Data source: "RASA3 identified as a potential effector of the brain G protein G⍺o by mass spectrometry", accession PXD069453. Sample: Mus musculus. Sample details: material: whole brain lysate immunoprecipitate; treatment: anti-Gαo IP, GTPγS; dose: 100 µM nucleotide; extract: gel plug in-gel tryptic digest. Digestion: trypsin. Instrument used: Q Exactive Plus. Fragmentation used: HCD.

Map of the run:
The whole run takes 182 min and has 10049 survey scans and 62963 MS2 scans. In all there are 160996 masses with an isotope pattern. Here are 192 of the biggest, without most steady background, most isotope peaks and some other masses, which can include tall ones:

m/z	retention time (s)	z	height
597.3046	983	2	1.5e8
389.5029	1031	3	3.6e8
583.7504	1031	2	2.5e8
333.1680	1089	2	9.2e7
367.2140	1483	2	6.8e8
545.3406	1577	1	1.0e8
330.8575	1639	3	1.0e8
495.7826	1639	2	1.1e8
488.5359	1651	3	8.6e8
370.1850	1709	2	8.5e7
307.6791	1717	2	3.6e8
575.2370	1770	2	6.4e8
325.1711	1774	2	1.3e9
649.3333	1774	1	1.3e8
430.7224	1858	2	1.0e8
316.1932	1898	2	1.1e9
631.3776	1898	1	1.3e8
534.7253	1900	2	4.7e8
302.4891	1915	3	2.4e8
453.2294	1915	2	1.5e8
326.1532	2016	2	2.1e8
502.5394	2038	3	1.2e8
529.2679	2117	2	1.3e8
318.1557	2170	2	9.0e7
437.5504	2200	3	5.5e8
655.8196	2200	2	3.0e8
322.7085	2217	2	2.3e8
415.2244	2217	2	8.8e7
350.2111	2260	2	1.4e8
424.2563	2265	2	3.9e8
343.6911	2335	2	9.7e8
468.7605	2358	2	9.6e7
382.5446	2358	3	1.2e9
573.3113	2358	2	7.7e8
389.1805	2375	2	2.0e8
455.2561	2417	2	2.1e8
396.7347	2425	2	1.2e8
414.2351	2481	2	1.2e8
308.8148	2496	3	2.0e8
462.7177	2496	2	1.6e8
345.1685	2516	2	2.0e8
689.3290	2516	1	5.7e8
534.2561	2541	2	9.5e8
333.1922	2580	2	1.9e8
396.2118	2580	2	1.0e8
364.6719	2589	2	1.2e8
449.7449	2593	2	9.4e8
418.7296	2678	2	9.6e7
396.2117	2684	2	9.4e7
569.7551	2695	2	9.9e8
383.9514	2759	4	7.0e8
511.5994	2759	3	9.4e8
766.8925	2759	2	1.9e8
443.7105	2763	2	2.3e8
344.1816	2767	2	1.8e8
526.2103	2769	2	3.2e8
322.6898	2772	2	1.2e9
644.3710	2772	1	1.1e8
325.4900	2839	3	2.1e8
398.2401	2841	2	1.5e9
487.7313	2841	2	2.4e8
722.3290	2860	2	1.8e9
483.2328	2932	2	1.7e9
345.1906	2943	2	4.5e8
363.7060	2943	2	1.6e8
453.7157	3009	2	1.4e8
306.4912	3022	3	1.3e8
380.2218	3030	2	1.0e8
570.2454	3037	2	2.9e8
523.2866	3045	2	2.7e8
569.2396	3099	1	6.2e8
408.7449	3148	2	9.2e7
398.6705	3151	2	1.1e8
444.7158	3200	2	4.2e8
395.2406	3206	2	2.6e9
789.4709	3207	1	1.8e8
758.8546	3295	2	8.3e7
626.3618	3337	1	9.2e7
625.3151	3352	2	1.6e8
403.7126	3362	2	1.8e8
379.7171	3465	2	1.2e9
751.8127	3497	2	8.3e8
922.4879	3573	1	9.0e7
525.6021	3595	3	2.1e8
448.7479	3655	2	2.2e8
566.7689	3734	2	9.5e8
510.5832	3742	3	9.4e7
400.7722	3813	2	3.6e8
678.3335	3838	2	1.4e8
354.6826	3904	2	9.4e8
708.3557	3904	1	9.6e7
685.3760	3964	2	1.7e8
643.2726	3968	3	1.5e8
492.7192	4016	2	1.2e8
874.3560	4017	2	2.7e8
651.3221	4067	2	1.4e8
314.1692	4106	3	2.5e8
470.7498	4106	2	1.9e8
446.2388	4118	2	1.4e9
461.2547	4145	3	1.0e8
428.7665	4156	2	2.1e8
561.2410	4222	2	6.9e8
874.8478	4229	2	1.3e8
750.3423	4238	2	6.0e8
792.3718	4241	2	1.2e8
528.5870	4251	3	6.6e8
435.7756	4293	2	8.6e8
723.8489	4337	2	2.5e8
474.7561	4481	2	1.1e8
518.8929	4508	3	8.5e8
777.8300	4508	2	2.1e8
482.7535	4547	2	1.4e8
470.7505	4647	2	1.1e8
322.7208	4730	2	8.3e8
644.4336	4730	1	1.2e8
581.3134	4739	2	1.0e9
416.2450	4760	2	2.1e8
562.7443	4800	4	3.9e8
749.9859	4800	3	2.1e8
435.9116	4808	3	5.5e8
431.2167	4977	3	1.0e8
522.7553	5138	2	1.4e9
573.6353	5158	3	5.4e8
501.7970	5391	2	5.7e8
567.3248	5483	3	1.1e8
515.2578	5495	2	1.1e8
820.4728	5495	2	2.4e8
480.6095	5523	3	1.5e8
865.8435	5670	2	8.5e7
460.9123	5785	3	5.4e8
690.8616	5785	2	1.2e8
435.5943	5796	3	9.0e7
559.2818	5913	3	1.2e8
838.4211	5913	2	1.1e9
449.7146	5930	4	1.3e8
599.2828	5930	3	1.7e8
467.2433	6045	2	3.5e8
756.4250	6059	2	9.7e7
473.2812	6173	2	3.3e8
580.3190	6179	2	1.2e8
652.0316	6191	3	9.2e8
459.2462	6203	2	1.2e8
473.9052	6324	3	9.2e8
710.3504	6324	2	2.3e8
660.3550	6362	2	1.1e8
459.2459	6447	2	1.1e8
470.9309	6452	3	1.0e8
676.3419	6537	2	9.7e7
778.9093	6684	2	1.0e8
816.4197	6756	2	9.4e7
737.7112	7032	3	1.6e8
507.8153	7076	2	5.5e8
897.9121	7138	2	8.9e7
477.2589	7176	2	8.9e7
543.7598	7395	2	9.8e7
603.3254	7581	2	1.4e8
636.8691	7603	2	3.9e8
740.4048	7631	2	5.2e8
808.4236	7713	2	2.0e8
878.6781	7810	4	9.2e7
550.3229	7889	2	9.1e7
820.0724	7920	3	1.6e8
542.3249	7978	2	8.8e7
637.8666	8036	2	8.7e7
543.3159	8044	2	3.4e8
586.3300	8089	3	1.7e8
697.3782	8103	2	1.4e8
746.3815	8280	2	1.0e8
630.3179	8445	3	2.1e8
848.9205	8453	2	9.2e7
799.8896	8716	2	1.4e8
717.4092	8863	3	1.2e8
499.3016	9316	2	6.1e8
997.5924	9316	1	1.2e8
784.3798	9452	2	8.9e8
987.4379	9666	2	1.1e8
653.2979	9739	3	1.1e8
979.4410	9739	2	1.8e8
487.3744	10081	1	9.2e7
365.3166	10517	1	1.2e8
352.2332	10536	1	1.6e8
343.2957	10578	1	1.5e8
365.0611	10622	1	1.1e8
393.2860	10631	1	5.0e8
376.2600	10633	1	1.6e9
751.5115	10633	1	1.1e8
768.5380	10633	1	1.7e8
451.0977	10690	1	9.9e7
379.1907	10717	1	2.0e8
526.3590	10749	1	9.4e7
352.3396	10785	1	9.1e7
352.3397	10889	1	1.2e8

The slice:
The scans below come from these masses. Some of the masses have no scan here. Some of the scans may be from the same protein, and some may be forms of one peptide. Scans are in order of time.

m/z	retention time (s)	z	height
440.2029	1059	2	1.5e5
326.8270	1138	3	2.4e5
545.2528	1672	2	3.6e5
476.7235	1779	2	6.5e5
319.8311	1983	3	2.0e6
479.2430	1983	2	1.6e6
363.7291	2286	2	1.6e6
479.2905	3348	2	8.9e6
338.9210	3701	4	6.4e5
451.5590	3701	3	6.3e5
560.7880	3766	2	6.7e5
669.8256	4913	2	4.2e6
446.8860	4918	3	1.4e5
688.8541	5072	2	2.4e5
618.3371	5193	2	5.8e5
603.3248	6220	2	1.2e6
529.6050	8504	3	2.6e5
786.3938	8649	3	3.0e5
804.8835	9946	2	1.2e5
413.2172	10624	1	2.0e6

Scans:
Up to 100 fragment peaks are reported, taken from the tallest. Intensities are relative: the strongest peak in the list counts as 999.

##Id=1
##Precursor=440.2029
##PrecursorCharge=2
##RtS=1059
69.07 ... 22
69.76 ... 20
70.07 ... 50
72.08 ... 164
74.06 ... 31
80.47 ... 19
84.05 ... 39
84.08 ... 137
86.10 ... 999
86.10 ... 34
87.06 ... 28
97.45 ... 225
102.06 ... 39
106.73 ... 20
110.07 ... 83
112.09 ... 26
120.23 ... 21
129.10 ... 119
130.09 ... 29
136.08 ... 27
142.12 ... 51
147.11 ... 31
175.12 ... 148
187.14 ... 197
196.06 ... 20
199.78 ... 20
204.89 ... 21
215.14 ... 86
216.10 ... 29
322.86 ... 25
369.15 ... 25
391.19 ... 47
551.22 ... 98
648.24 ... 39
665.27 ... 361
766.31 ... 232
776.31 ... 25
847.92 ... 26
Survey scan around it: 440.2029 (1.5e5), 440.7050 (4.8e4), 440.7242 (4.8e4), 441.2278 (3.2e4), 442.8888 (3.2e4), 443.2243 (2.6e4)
Interpretation: ITNC(cam)SER
Reliability: 99%
Protein: Trafficking protein particle complex subunit 13 (Trappc13, Q3TIR1)
Fragment matches: y1 at 175.12 | y3 at 391.19 | y4 at 551.22 | y5 at 665.27 | y6 at 766.31 | b2 at 215.14 | y5-NH3 at 648.24 | a2 at 187.14 | internal TN at 216.10 | immonium T at 74.06 | immonium E-H2O at 84.05 | immonium L/I at 86.10 | immonium N at 87.06 | immonium E at 102.06 | immonium R-NH3 at 112.09

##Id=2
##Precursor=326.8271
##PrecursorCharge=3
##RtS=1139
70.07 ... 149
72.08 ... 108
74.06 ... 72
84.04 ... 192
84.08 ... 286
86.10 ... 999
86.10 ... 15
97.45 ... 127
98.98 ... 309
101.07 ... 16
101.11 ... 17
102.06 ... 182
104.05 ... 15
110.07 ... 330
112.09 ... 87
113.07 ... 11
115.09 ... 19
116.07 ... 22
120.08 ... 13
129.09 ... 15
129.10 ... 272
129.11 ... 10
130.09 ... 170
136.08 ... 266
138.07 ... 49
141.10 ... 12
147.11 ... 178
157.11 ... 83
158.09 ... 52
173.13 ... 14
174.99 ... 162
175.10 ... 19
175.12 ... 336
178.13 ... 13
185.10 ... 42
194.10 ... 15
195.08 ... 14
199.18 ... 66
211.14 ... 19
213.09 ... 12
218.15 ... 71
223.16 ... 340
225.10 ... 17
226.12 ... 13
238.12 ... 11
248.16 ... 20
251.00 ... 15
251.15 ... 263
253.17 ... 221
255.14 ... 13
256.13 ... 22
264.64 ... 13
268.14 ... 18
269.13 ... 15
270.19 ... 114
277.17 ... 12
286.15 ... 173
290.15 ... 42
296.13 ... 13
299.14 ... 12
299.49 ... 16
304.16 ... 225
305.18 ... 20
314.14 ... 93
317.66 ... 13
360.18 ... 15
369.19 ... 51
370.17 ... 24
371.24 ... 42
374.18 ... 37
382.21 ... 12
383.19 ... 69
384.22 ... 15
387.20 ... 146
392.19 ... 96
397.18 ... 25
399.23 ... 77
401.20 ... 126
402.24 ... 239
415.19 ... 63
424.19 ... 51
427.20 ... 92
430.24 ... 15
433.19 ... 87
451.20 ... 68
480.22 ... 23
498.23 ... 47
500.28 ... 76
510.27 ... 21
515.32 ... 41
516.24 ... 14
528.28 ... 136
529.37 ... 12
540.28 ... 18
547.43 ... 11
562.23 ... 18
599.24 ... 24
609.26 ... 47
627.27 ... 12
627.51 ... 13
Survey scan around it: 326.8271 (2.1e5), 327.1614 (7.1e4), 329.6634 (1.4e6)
Interpretation: LREEM(ox)ER
Reliability: 99%
Protein: Dynamin-1 (Dnm1, P39053) (or a close relative)
Fragment matches: y1 at 175.12 | y2 at 304.16 | y3 at 451.20 | y6^2 at 433.19 | b2 at 270.19 | b3 at 399.23 | b4 at 528.28 | b4^2 at 264.64 | y1-H2O at 157.11 | y1-NH3 at 158.09 | y2-H2O at 286.15 | y3-CH4SO at 387.20 | y4-CH4SO at 516.24 | y4-H2O at 562.23 | y6-CH4SO^2 at 401.20 | y6-H2O^2 at 424.19 | b2-NH3 at 253.17 | b3-NH3 at 382.21 | b4-H2O at 510.27 | b4-NH3^2 at 256.13 | a3 at 371.24 | a4 at 500.28 | immonium E-H2O at 84.04 | immonium L/I at 86.10 | immonium E at 102.06 | immonium M at 104.05 | immonium R-NH3 at 112.09 | immonium R at 129.11

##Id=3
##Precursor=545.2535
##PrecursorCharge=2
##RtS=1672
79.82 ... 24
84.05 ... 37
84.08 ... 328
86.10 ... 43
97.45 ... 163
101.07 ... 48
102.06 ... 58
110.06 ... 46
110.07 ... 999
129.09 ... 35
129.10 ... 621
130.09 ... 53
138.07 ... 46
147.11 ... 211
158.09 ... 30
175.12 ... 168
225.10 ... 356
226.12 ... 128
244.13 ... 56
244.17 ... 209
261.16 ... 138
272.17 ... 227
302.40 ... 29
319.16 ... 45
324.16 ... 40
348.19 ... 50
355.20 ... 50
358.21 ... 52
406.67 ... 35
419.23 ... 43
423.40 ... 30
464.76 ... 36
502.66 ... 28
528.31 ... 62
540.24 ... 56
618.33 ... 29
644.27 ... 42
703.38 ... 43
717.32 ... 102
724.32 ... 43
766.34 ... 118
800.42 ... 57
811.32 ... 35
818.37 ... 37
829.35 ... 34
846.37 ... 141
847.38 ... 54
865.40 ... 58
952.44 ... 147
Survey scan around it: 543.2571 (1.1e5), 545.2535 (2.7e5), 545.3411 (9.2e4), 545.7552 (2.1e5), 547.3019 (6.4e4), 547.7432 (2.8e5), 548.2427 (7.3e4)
Interpretation: HSVSEMASNK
Reliability: 99%
Protein: 3',5'-cyclic-AMP phosphodiesterase 4D (Pde4d, Q01063)
Fragment matches: y1 at 147.11 | y2 at 261.16 | y3 at 348.19 | y4 at 419.23 | y7 at 766.34 | y8 at 865.40 | y9 at 952.44 | b2 at 225.10 | b3 at 324.16 | b5 at 540.24 | b8 at 829.35 | y1-H2O at 129.10 | y1-NH3 at 130.09 | y2-NH3 at 244.13 | b7-H2O at 724.32 | immonium E-H2O at 84.05 | immonium K-NH3 at 84.08 | immonium E at 102.06 | immonium H at 110.07

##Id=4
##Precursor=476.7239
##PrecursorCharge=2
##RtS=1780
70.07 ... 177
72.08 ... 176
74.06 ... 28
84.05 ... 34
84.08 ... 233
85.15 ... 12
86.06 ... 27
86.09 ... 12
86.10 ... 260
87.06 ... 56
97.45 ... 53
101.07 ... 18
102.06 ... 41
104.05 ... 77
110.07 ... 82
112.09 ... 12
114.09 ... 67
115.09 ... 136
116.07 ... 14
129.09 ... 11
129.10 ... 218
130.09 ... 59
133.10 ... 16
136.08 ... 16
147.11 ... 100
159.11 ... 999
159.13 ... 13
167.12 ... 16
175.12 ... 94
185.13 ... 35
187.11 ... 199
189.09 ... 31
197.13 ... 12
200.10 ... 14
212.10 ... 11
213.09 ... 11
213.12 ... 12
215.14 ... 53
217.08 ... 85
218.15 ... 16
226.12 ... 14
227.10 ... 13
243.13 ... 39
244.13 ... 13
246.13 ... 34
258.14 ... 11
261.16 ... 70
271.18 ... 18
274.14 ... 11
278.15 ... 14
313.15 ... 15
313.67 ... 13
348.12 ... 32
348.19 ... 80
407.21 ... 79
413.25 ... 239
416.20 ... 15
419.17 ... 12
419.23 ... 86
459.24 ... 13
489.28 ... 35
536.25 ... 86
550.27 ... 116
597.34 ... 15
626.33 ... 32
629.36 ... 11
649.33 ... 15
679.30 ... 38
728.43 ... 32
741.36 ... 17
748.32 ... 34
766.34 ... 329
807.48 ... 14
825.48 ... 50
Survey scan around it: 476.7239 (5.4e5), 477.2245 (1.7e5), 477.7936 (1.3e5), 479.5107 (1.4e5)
Relative to scan 3, the neutral mass is about 137.06 Da lighter. Recurring here: scan 3's y1, y2, y3, y4 and y7. Moved by the same mass: that scan's b3 to 187.11 (b2 here).
Interpretation: SVSEMASNK
Reliability: 99%
Protein: 3',5'-cyclic-AMP phosphodiesterase 4D (Pde4d, Q01063)
Fragment matches: y1 at 147.11 | y2 at 261.16 | y3 at 348.19 | y4 at 419.23 | y5 at 550.27 | y6 at 679.30 | y7 at 766.34 | b2 at 187.11 | b3 at 274.14 | y1-H2O at 129.10 | y1-NH3 at 130.09 | y2-NH3 at 244.13 | y7-H2O at 748.32 | a2 at 159.11 | internal SE-CO at 189.09 | internal SE at 217.08 | internal SEM at 348.12 | immonium V at 72.08 | immonium E-H2O at 84.05 | immonium K-NH3 at 84.08 | immonium N at 87.06 | immonium E at 102.06 | immonium M at 104.05
Probable second peptide in the scan: KPVQSGPLK (2+, m/z 477.29): b6 at 597.34 | y6 at 629.36 | y7 at 728.43 | b8 at 807.48 | y8 at 825.48

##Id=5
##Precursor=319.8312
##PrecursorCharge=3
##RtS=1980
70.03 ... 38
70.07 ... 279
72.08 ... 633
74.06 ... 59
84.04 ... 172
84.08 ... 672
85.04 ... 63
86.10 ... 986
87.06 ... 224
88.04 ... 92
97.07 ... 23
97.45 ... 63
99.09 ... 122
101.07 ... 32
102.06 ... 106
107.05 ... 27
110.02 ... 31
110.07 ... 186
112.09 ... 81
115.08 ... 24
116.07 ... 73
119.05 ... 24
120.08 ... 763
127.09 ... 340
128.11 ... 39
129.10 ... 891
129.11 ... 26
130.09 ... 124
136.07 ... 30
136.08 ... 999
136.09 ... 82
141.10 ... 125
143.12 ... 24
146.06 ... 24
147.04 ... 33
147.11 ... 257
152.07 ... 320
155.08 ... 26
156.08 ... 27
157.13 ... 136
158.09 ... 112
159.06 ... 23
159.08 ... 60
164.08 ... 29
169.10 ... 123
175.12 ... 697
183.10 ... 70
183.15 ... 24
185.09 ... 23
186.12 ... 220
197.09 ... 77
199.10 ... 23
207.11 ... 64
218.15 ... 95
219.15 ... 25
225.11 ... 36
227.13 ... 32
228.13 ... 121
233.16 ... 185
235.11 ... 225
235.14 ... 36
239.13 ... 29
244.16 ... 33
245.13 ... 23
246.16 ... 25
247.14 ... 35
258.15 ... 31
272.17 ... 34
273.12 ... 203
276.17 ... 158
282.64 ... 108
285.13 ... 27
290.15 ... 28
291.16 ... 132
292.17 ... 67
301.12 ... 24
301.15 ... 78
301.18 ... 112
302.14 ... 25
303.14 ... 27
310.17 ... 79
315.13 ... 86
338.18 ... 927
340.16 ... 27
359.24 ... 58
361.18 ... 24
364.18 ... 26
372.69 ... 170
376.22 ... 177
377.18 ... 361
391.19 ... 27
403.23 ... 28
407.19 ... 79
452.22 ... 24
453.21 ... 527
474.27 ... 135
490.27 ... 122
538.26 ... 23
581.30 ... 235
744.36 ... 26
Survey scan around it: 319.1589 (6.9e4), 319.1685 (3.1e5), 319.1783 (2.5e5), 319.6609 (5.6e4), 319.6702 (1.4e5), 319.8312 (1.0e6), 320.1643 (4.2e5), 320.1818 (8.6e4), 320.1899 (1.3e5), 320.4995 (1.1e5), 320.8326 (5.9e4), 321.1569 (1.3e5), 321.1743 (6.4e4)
Interpretation: NVYKDYR
Reliability: 99%
Protein: Dynamin-1 (Dnm1, P39053) (or a close relative)
Fragment matches: y1 at 175.12 | y2 at 338.18 | y3 at 453.21 | y4 at 581.30 | y4^2 at 291.16 | y5 at 744.36 | y5^2 at 372.69 | b3 at 377.18 | y1-NH3 at 158.09 | y4-NH3^2 at 282.64 | y5-NH3^2 at 364.18 | b2-NH3 at 197.09 | b5-NH3^2 at 302.14 | a1 at 87.06 | a2 at 186.12 | internal YKD at 407.19 | immonium V at 72.08 | immonium K-NH3 at 84.08 | immonium D at 88.04 | immonium R-NH3 at 112.09 | immonium R at 129.11 | immonium Y at 136.08

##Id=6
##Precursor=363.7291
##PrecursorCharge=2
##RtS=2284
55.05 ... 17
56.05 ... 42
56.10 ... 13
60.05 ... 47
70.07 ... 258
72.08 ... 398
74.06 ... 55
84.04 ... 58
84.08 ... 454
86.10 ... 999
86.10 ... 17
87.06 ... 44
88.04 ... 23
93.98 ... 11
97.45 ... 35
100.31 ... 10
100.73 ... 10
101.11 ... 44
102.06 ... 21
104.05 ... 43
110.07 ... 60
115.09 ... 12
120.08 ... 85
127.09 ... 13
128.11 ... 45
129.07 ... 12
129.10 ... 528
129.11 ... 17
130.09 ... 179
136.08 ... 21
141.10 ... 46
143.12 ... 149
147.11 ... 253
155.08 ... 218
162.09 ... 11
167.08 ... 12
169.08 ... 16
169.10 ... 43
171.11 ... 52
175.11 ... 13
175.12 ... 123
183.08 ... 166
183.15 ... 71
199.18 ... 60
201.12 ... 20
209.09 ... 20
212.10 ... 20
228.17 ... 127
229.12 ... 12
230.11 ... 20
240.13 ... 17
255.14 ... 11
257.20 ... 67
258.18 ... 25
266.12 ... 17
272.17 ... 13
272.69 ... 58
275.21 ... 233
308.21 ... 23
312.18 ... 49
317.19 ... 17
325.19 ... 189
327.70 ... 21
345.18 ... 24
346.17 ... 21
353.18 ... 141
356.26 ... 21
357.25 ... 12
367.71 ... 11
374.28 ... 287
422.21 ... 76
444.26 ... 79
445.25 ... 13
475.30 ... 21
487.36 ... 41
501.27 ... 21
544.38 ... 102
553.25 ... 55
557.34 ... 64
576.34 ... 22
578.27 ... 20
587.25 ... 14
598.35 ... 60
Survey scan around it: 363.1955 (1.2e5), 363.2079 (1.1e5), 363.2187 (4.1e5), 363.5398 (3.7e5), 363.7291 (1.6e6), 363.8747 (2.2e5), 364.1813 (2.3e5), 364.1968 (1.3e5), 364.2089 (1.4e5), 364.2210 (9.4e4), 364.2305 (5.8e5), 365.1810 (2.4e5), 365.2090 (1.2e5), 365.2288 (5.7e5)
Interpretation: (pyro)-QAGLVKK
Reliability: 99%
Protein: V-type proton ATPase subunit B, brain isoform (Atp6v1b2, P62814) (or a close relative)
Fragment matches: y1 at 147.11 | y2 at 275.21 | y3 at 374.28 | y4 at 487.36 | y5 at 544.38 | y5^2 at 272.69 | y6^2 at 308.21 | b2 at 183.08 | b4 at 353.18 | y1-H2O at 129.10 | y1-NH3 at 130.09 | y2-H2O at 257.20 | y2-NH3 at 258.18 | y3-H2O at 356.26 | y3-NH3 at 357.25 | a1 at 84.04 | a2 at 155.08 | a3 at 212.10 | a4 at 325.19 | internal AG at 129.07 | internal GL-CO at 143.12 | internal GL at 171.11 | internal VK at 228.17 | immonium V at 72.08 | immonium K-NH3 at 84.08 | immonium L/I at 86.10 | immonium K at 101.11

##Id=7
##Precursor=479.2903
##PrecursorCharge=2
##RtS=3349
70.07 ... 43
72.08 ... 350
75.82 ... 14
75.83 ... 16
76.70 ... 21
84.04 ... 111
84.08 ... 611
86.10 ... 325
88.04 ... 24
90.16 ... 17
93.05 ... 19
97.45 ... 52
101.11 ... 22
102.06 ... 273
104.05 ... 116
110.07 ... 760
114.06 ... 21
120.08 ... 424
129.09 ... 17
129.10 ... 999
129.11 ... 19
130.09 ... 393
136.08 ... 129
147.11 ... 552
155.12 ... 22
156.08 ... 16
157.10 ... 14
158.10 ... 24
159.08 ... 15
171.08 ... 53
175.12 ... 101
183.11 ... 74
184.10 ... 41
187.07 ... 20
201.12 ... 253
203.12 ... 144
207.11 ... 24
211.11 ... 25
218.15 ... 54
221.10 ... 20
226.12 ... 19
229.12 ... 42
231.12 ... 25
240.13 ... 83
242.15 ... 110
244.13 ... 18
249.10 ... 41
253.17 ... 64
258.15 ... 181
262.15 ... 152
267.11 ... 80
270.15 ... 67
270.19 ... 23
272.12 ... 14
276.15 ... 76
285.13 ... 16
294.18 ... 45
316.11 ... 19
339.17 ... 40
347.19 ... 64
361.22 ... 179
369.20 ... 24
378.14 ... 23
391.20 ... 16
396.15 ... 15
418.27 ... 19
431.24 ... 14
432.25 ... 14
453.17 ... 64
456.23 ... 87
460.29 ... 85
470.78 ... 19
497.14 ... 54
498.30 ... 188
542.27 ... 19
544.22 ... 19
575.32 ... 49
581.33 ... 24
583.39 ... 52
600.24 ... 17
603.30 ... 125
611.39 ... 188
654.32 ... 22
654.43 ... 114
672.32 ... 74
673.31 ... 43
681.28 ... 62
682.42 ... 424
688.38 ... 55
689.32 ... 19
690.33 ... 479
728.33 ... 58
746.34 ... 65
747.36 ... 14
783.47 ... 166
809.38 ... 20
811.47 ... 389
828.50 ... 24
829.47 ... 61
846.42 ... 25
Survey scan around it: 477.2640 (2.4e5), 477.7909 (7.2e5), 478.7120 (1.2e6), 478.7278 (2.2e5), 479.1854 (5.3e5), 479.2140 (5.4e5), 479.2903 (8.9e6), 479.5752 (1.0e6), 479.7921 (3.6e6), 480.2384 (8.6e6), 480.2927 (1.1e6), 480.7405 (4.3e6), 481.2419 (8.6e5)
Interpretation: LRVELAEK
Reliability: 60%
Also possible: anything else (40%)
Protein: Myosin-10 (Myh10, Q61879), if the peptide is right
Fragment matches: y1 at 147.11 | y3 at 347.19 | y6 at 688.38 | b2 at 270.19 | b4 at 498.30 | b5 at 611.39 | b6 at 682.42 | b7 at 811.47 | y1-H2O at 129.10 | y1-NH3 at 130.09 | y2-H2O at 258.15 | b2-NH3 at 253.17 | a5 at 583.39 | a6 at 654.43 | a7 at 783.47 | parent-NH3^2 at 470.78 | immonium V at 72.08 | immonium E-H2O at 84.04 | immonium K-NH3 at 84.08 | immonium L/I at 86.10 | immonium K at 101.11 | immonium E at 102.06 | immonium R at 129.11

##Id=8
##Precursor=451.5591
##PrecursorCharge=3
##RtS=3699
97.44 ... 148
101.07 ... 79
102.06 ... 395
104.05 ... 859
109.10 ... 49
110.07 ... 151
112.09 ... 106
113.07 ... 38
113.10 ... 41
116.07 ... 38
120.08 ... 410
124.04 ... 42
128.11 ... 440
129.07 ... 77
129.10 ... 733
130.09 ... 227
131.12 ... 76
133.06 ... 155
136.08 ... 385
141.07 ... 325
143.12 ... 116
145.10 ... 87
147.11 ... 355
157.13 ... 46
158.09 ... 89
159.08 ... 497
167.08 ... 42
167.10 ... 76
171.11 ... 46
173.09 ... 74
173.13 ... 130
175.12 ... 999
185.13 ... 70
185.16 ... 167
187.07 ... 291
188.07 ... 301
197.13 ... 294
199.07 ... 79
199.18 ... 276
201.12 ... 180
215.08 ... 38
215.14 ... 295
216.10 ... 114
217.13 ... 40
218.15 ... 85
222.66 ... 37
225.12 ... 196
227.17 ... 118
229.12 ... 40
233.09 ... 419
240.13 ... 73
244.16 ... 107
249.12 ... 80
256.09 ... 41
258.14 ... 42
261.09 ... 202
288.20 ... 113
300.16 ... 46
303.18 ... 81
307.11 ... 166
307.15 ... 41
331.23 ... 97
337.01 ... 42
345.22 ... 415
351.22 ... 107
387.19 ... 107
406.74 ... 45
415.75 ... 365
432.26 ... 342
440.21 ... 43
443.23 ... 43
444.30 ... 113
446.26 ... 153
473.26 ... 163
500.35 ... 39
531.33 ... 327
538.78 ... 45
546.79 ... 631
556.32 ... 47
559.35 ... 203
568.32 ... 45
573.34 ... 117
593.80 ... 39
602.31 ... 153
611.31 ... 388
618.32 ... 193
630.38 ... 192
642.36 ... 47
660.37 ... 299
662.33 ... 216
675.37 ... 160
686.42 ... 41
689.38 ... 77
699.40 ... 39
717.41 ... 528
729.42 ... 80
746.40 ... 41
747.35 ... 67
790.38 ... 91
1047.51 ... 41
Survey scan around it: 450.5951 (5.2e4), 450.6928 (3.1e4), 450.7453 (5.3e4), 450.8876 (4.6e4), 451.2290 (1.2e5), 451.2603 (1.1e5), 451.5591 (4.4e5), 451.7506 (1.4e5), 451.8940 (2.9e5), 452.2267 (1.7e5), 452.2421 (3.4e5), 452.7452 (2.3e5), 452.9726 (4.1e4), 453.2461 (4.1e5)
Interpretation: MEFDEKELRR
Reliability: 99%
Protein: Dynamin-1 (Dnm1, P39053)
Fragment matches: y1 at 175.12 | y3^2 at 222.66 | y4 at 573.34 | y5^2 at 351.22 | y6^2 at 415.75 | y7^2 at 473.26 | y8^2 at 546.79 | y9^2 at 611.31 | b2 at 261.09 | y1-NH3 at 158.09 | y4-NH3 at 556.32 | y6-H2O^2 at 406.74 | y9-H2O^2 at 602.31 | a2 at 233.09 | internal EKE at 387.19 | immonium E at 102.06 | immonium M at 104.05 | immonium R-NH3 at 112.09 | immonium F at 120.08

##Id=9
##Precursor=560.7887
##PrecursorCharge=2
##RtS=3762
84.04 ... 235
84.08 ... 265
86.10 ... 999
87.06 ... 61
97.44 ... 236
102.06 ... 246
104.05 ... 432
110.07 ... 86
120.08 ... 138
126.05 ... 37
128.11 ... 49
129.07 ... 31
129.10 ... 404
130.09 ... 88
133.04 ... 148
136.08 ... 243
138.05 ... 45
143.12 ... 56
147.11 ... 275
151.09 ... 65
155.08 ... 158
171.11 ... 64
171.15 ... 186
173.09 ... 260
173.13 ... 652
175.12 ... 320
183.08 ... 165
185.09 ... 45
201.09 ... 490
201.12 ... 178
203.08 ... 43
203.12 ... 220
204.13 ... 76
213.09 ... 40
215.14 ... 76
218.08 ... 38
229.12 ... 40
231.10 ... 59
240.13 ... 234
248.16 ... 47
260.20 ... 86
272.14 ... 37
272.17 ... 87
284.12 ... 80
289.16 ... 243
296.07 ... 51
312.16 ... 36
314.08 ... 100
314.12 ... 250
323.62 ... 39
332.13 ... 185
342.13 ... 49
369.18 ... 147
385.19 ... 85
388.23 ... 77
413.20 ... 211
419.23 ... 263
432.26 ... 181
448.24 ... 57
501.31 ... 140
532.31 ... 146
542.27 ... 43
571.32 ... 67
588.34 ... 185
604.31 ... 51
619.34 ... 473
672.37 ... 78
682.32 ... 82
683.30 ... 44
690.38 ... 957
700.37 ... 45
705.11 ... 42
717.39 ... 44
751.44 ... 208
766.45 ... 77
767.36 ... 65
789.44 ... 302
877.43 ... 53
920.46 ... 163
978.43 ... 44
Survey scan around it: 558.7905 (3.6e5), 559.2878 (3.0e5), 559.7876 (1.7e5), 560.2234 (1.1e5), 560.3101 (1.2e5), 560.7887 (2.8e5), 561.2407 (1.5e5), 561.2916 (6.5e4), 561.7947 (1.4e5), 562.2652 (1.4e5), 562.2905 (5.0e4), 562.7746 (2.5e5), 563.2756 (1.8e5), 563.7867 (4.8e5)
Interpretation: EAMVASLGNTK
Reliability: 99%
Protein: Adenylate kinase isoenzyme 5 (Ak5, Q920P5)
Fragment matches: y1 at 147.11 | y2 at 248.16 | y4 at 419.23 | y5 at 532.31 | y6 at 619.34 | y7 at 690.38 | y8 at 789.44 | b2 at 201.09 | b3 at 332.13 | y1-H2O at 129.10 | y1-NH3 at 130.09 | y7-H2O at 672.37 | b2-H2O at 183.08 | b3-H2O at 314.12 | a1 at 102.06 | a2 at 173.09 | internal VA-CO at 143.12 | internal VA at 171.11 | internal SL-CO at 173.13 | internal SL at 201.12 | internal AM at 203.08 | immonium E-H2O at 84.04 | immonium K-NH3 at 84.08 | immonium L/I at 86.10 | immonium N at 87.06 | immonium M at 104.05

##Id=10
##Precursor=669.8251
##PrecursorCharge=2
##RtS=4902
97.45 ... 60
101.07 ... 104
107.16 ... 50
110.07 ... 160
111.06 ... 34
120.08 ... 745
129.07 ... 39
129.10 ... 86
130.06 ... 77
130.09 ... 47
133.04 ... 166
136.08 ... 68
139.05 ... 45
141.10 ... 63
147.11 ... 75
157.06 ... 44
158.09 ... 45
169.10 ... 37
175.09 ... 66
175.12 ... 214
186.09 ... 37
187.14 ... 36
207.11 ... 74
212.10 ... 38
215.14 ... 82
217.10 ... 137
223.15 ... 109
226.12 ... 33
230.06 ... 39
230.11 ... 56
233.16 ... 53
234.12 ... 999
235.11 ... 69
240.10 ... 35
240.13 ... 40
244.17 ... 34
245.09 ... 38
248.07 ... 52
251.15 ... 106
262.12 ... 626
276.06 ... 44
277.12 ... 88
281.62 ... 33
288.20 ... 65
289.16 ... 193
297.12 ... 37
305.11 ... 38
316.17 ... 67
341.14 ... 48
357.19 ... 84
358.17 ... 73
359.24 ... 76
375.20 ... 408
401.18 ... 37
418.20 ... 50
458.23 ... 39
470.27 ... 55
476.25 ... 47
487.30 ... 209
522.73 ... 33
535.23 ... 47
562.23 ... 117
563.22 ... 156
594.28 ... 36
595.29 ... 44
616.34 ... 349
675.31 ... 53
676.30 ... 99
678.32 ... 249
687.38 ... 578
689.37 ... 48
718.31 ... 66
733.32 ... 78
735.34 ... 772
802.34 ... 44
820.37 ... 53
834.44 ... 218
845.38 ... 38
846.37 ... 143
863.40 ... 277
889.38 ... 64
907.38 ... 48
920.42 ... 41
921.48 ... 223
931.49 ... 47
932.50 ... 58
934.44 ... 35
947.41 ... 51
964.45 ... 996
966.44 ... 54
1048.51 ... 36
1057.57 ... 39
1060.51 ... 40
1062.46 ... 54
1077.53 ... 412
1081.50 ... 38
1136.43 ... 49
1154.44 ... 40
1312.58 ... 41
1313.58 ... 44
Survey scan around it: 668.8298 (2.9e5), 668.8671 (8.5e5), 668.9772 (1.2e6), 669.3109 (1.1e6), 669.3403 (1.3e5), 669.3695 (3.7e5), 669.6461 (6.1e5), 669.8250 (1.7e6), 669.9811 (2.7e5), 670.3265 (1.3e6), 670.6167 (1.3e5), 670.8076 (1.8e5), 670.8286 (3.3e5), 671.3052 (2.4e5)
Interpretation: NFITQGPYENR
Reliability: 99%
Protein: V-type proton ATPase subunit B, brain isoform (Atp6v1b2, P62814) (or a close relative)
Fragment matches: y1 at 175.12 | y2 at 289.16 | y3 at 418.20 | y5 at 678.32 | y6 at 735.34 | y7 at 863.40 | y8 at 964.45 | y9 at 1077.53 | b2 at 262.12 | b3 at 375.20 | b4 at 476.25 | y1-NH3 at 158.09 | y6-NH3 at 718.31 | y7-H2O at 845.38 | y7-NH3 at 846.37 | y8-NH3 at 947.41 | b2-NH3 at 245.09 | b3-H2O at 357.19 | b3-NH3 at 358.17 | b4-H2O at 458.23 | a2 at 234.12 | internal QG at 186.09 | internal IT-CO at 187.14 | internal TQ-H2O at 212.10 | internal IT at 215.14 | internal TQ at 230.11 | immonium Q at 101.07 | immonium F at 120.08 | immonium Y at 136.08

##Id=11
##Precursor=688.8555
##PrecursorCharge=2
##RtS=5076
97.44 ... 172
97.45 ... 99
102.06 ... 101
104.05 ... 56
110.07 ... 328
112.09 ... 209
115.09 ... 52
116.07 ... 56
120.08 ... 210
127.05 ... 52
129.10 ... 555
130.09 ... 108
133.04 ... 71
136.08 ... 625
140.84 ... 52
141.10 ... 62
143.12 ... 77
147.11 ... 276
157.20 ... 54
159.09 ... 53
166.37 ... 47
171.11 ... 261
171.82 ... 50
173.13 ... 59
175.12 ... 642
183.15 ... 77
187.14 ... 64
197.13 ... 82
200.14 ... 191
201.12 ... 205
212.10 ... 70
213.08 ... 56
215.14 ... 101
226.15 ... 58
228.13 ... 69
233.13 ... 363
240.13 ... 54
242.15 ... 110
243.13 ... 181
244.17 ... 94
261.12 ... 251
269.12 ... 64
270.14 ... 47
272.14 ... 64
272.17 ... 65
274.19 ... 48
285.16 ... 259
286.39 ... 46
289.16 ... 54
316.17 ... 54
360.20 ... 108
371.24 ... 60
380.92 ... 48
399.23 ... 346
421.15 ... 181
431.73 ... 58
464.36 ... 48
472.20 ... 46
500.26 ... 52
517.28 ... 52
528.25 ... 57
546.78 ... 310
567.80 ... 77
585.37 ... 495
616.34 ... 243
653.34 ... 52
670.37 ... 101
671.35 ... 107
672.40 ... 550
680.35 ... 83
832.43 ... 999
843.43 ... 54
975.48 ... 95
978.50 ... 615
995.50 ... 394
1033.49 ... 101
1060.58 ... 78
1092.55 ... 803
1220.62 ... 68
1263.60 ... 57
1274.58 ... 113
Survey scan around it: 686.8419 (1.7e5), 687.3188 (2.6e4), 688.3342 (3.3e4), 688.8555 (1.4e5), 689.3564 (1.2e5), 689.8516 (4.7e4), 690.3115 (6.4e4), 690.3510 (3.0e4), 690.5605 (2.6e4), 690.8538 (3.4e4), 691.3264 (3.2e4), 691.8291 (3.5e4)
Interpretation: LGNPYC(cam)SPTLVR
Reliability: 99%
Protein: SH2 domain-containing protein 5 (Sh2d5, Q8JZW5)
Fragment matches: y1 at 175.12 | y2 at 274.19 | y5 at 585.37 | y6 at 672.40 | y7 at 832.43 | y8 at 995.50 | y9 at 1092.55 | y9^2 at 546.78 | b2 at 171.11 | b3 at 285.16 | a2 at 143.12 | internal TL-CO at 187.14 | internal TL-H2O at 197.13 | internal NP at 212.10 | internal TL at 215.14 | internal PY-CO at 233.13 | internal PY at 261.12 | internal GNP at 269.12 | internal PYC(cam) at 421.15 | immonium R-NH3 at 112.09 | immonium C(cam) at 133.04 | immonium Y at 136.08

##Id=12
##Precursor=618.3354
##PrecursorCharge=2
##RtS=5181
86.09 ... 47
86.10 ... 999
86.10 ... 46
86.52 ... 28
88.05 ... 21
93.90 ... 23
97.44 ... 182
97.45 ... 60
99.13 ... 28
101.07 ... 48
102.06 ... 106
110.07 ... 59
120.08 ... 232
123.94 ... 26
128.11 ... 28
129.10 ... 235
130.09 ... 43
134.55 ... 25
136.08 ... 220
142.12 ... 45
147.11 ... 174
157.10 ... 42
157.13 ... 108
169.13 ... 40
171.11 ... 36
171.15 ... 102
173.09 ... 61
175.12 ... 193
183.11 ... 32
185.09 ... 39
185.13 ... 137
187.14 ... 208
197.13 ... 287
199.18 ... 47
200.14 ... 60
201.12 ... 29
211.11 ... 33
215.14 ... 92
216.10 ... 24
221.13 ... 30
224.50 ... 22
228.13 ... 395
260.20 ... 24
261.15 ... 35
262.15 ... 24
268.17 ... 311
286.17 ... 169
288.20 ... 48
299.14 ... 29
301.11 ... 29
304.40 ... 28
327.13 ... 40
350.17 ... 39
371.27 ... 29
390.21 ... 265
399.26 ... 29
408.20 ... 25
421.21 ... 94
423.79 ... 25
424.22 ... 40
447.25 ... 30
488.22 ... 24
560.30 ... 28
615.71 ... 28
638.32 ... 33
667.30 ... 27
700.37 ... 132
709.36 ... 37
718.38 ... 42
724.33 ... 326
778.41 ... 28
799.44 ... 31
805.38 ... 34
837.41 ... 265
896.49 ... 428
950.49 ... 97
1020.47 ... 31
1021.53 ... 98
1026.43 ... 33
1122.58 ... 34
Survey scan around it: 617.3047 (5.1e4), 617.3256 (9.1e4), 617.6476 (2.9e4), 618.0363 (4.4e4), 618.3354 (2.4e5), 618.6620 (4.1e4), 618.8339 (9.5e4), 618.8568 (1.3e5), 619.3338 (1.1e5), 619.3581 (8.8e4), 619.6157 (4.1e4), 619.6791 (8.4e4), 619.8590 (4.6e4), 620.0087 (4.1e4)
Interpretation: LTALLGNENYK
Reliability: 99%
Protein: Kinesin-associated protein 3 (Kifap3, P70188)
Fragment matches: y1 at 147.11 | y3 at 424.22 | y5 at 667.30 | y6 at 724.33 | y7 at 837.41 | y8 at 950.49 | y9 at 1021.53 | y10 at 1122.58 | b2 at 215.14 | b3 at 286.17 | b4 at 399.26 | y1-H2O at 129.10 | y1-NH3 at 130.09 | b2-H2O at 197.13 | b3-H2O at 268.17 | a2 at 187.14 | internal AL-CO at 157.13 | internal LG at 171.11 | internal TA at 173.09 | internal AL at 185.13 | internal GNE at 301.11 | immonium L/I at 86.10 | immonium E at 102.06 | immonium Y at 136.08

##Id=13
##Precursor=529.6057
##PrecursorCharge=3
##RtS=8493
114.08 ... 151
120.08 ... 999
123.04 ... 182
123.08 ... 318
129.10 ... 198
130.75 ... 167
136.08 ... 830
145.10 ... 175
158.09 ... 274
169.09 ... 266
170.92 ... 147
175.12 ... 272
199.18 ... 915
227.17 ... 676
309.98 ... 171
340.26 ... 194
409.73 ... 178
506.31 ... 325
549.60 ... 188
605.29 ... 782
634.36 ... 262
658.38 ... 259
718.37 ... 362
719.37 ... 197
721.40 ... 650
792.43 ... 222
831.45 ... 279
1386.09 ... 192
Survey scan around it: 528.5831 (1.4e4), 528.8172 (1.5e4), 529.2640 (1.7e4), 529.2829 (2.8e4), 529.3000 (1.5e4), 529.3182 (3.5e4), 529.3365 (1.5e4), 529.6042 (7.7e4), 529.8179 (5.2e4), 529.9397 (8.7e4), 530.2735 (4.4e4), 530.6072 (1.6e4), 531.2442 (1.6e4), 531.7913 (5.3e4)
Interpretation: no peptide assigned

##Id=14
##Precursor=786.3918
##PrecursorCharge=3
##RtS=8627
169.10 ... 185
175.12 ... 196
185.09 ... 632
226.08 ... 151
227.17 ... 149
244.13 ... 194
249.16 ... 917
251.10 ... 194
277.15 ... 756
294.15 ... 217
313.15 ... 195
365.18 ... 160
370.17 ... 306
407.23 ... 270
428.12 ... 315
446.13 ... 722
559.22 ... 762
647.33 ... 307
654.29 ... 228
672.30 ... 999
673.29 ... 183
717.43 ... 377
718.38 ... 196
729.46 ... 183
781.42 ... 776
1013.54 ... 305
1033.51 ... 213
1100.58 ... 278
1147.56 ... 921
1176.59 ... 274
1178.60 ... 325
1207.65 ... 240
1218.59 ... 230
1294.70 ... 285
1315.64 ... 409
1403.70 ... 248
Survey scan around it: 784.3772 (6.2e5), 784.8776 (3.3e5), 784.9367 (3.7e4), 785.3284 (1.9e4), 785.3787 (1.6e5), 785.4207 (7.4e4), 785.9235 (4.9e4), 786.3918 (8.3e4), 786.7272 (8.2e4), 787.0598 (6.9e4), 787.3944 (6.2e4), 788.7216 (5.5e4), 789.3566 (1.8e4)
Interpretation: (ac)-ENC(cam)LILAVSPANSDLANSDALK
Reliability: 40%
Also possible: anything else (60%)
Protein: Dynamin-1 (Dnm1, P39053), if the peptide is right
Fragment matches: y6 at 647.33 | y7 at 718.38 | y10 at 1033.51 | y11 at 1147.56 | y12 at 1218.59 | y13 at 1315.64 | b3 at 446.13 | b4 at 559.22 | b5 at 672.30 | y8-H2O^2 at 407.23 | b3-H2O at 428.12 | b5-H2O at 654.29 | internal PA at 169.10 | internal SP at 185.09 | internal SPAN at 370.17

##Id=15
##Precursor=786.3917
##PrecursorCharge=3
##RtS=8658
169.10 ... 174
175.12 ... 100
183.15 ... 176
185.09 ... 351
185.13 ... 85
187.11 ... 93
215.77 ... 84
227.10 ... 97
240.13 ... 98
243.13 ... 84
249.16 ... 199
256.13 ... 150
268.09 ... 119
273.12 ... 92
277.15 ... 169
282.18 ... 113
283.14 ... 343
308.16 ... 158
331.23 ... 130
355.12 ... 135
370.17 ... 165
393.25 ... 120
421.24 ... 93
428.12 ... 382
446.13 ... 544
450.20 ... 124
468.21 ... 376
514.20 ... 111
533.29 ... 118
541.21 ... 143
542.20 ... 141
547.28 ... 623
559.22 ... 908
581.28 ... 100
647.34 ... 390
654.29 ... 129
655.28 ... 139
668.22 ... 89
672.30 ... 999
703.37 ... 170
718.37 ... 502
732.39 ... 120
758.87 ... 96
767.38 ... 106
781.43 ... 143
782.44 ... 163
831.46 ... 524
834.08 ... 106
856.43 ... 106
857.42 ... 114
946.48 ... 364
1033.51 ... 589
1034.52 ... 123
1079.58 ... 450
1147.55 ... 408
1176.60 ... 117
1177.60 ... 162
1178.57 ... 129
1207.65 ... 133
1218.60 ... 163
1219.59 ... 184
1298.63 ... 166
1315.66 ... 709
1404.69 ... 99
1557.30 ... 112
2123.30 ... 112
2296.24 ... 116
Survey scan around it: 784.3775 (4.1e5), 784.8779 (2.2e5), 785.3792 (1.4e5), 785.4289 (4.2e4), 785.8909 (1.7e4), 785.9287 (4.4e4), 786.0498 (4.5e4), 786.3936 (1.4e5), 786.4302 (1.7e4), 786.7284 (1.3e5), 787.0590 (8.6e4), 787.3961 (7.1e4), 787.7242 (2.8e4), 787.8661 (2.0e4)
Interpretation: (ac)-ENC(cam)LILAVSPANSDLANSDALK
Reliability: 75%
Also possible: anything else (25%)
Protein: Dynamin-1 (Dnm1, P39053), if the peptide is right
Fragment matches: y3 at 331.23 | y5 at 533.29 | y6 at 647.34 | y7 at 718.37 | y8 at 831.46 | y9 at 946.48 | y10 at 1033.51 | y11 at 1147.55 | y12 at 1218.60 | y13 at 1315.66 | b3 at 446.13 | b4 at 559.22 | b5 at 672.30 | b7 at 856.43 | y13-NH3 at 1298.63 | b2-H2O at 268.09 | b3-H2O at 428.12 | b4-H2O at 541.21 | b4-NH3 at 542.20 | b5-H2O at 654.29 | b5-NH3 at 655.28 | b6-H2O at 767.38 | internal PA at 169.10 | internal SP at 185.09 | internal LA at 185.13 | internal VS at 187.11 | internal SPA at 256.13 | internal ANS at 273.12 | internal PAN at 283.14 | internal SPAN at 370.17 | y12 M+1 at 1219.59

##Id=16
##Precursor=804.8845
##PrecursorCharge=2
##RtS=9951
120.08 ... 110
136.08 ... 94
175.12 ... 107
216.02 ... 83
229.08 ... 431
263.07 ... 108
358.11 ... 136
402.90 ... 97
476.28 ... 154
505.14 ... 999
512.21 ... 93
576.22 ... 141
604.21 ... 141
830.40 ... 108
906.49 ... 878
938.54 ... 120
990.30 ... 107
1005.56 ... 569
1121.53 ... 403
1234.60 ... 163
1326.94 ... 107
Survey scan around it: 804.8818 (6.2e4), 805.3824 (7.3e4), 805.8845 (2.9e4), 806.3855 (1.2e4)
Interpretation: C(pyrocam)VDM(ox)VVSELTSTIR
Reliability: 40%
Also possible: anything else (60%)
Protein: a variant or close relative of Dynamin-1 (Dnm1, P39053), if the peptide is right
Fragment matches: y1 at 175.12 | y4 at 476.28 | y8 at 906.49 | y9 at 1005.56 | b3 at 358.11 | b4 at 505.14 | b5 at 604.21 | a5 at 576.22 | internal DM(ox) at 263.07

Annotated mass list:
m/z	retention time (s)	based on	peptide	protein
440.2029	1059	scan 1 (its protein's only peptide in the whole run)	ITNC(cam)SER	Trappc13 (rests on one peptide)
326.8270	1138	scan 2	LREEM(ox)ER	Dnm1 (or a close relative)
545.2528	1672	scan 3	HSVSEMASNK	Pde4d
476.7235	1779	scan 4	SVSEMASNK	Pde4d
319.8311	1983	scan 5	NVYKDYR	Dnm1 (or a close relative)
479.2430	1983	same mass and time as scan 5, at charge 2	NVYKDYR	Dnm1 (or a close relative)
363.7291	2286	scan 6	(pyro)-QAGLVKK	Atp6v1b2 (or a close relative)
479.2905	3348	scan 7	LRVELAEK (uncertain)	Myh10, if the peptide is right
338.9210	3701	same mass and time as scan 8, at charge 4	MEFDEKELRR	Dnm1
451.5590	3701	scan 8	MEFDEKELRR	Dnm1
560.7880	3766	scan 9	EAMVASLGNTK	Ak5
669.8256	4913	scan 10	NFITQGPYENR	Atp6v1b2 (or a close relative)
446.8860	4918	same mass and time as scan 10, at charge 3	NFITQGPYENR	Atp6v1b2 (or a close relative)
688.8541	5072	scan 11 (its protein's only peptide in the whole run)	LGNPYC(cam)SPTLVR	Sh2d5 (rests on one peptide)
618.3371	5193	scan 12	LTALLGNENYK	Kifap3
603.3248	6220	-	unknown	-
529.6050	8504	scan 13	unknown	-
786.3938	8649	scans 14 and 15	(ac)-ENC(cam)LILAVSPANSDLANSDALK (uncertain)	Dnm1, if the peptide is right
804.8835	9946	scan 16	C(pyrocam)VDM(ox)VVSELTSTIR (only a guess)	a variant or close relative of Dnm1, if the peptide is right
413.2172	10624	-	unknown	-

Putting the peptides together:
- Scans 2, 5 and 8: 3 peptides of Dynamin-1 (Dnm1, P39053). These scans cover residues 377-386, 452-458 and 595-601 of its 867 residues. 2 of the peptides could also come from a close relative. Scans 14, 15 and 16 may belong here too.
- Scans 3 and 4: 2 peptides of 3',5'-cyclic-AMP phosphodiesterase 4D (Pde4d, Q01063). These scans cover residues 237-246 of its 747 residues.
- Scans 6 and 10: 2 peptides of V-type proton ATPase subunit B, brain isoform (Atp6v1b2, P62814). These scans cover residues 209-215 and 461-471 of its 511 residues. Each could also come from a close relative.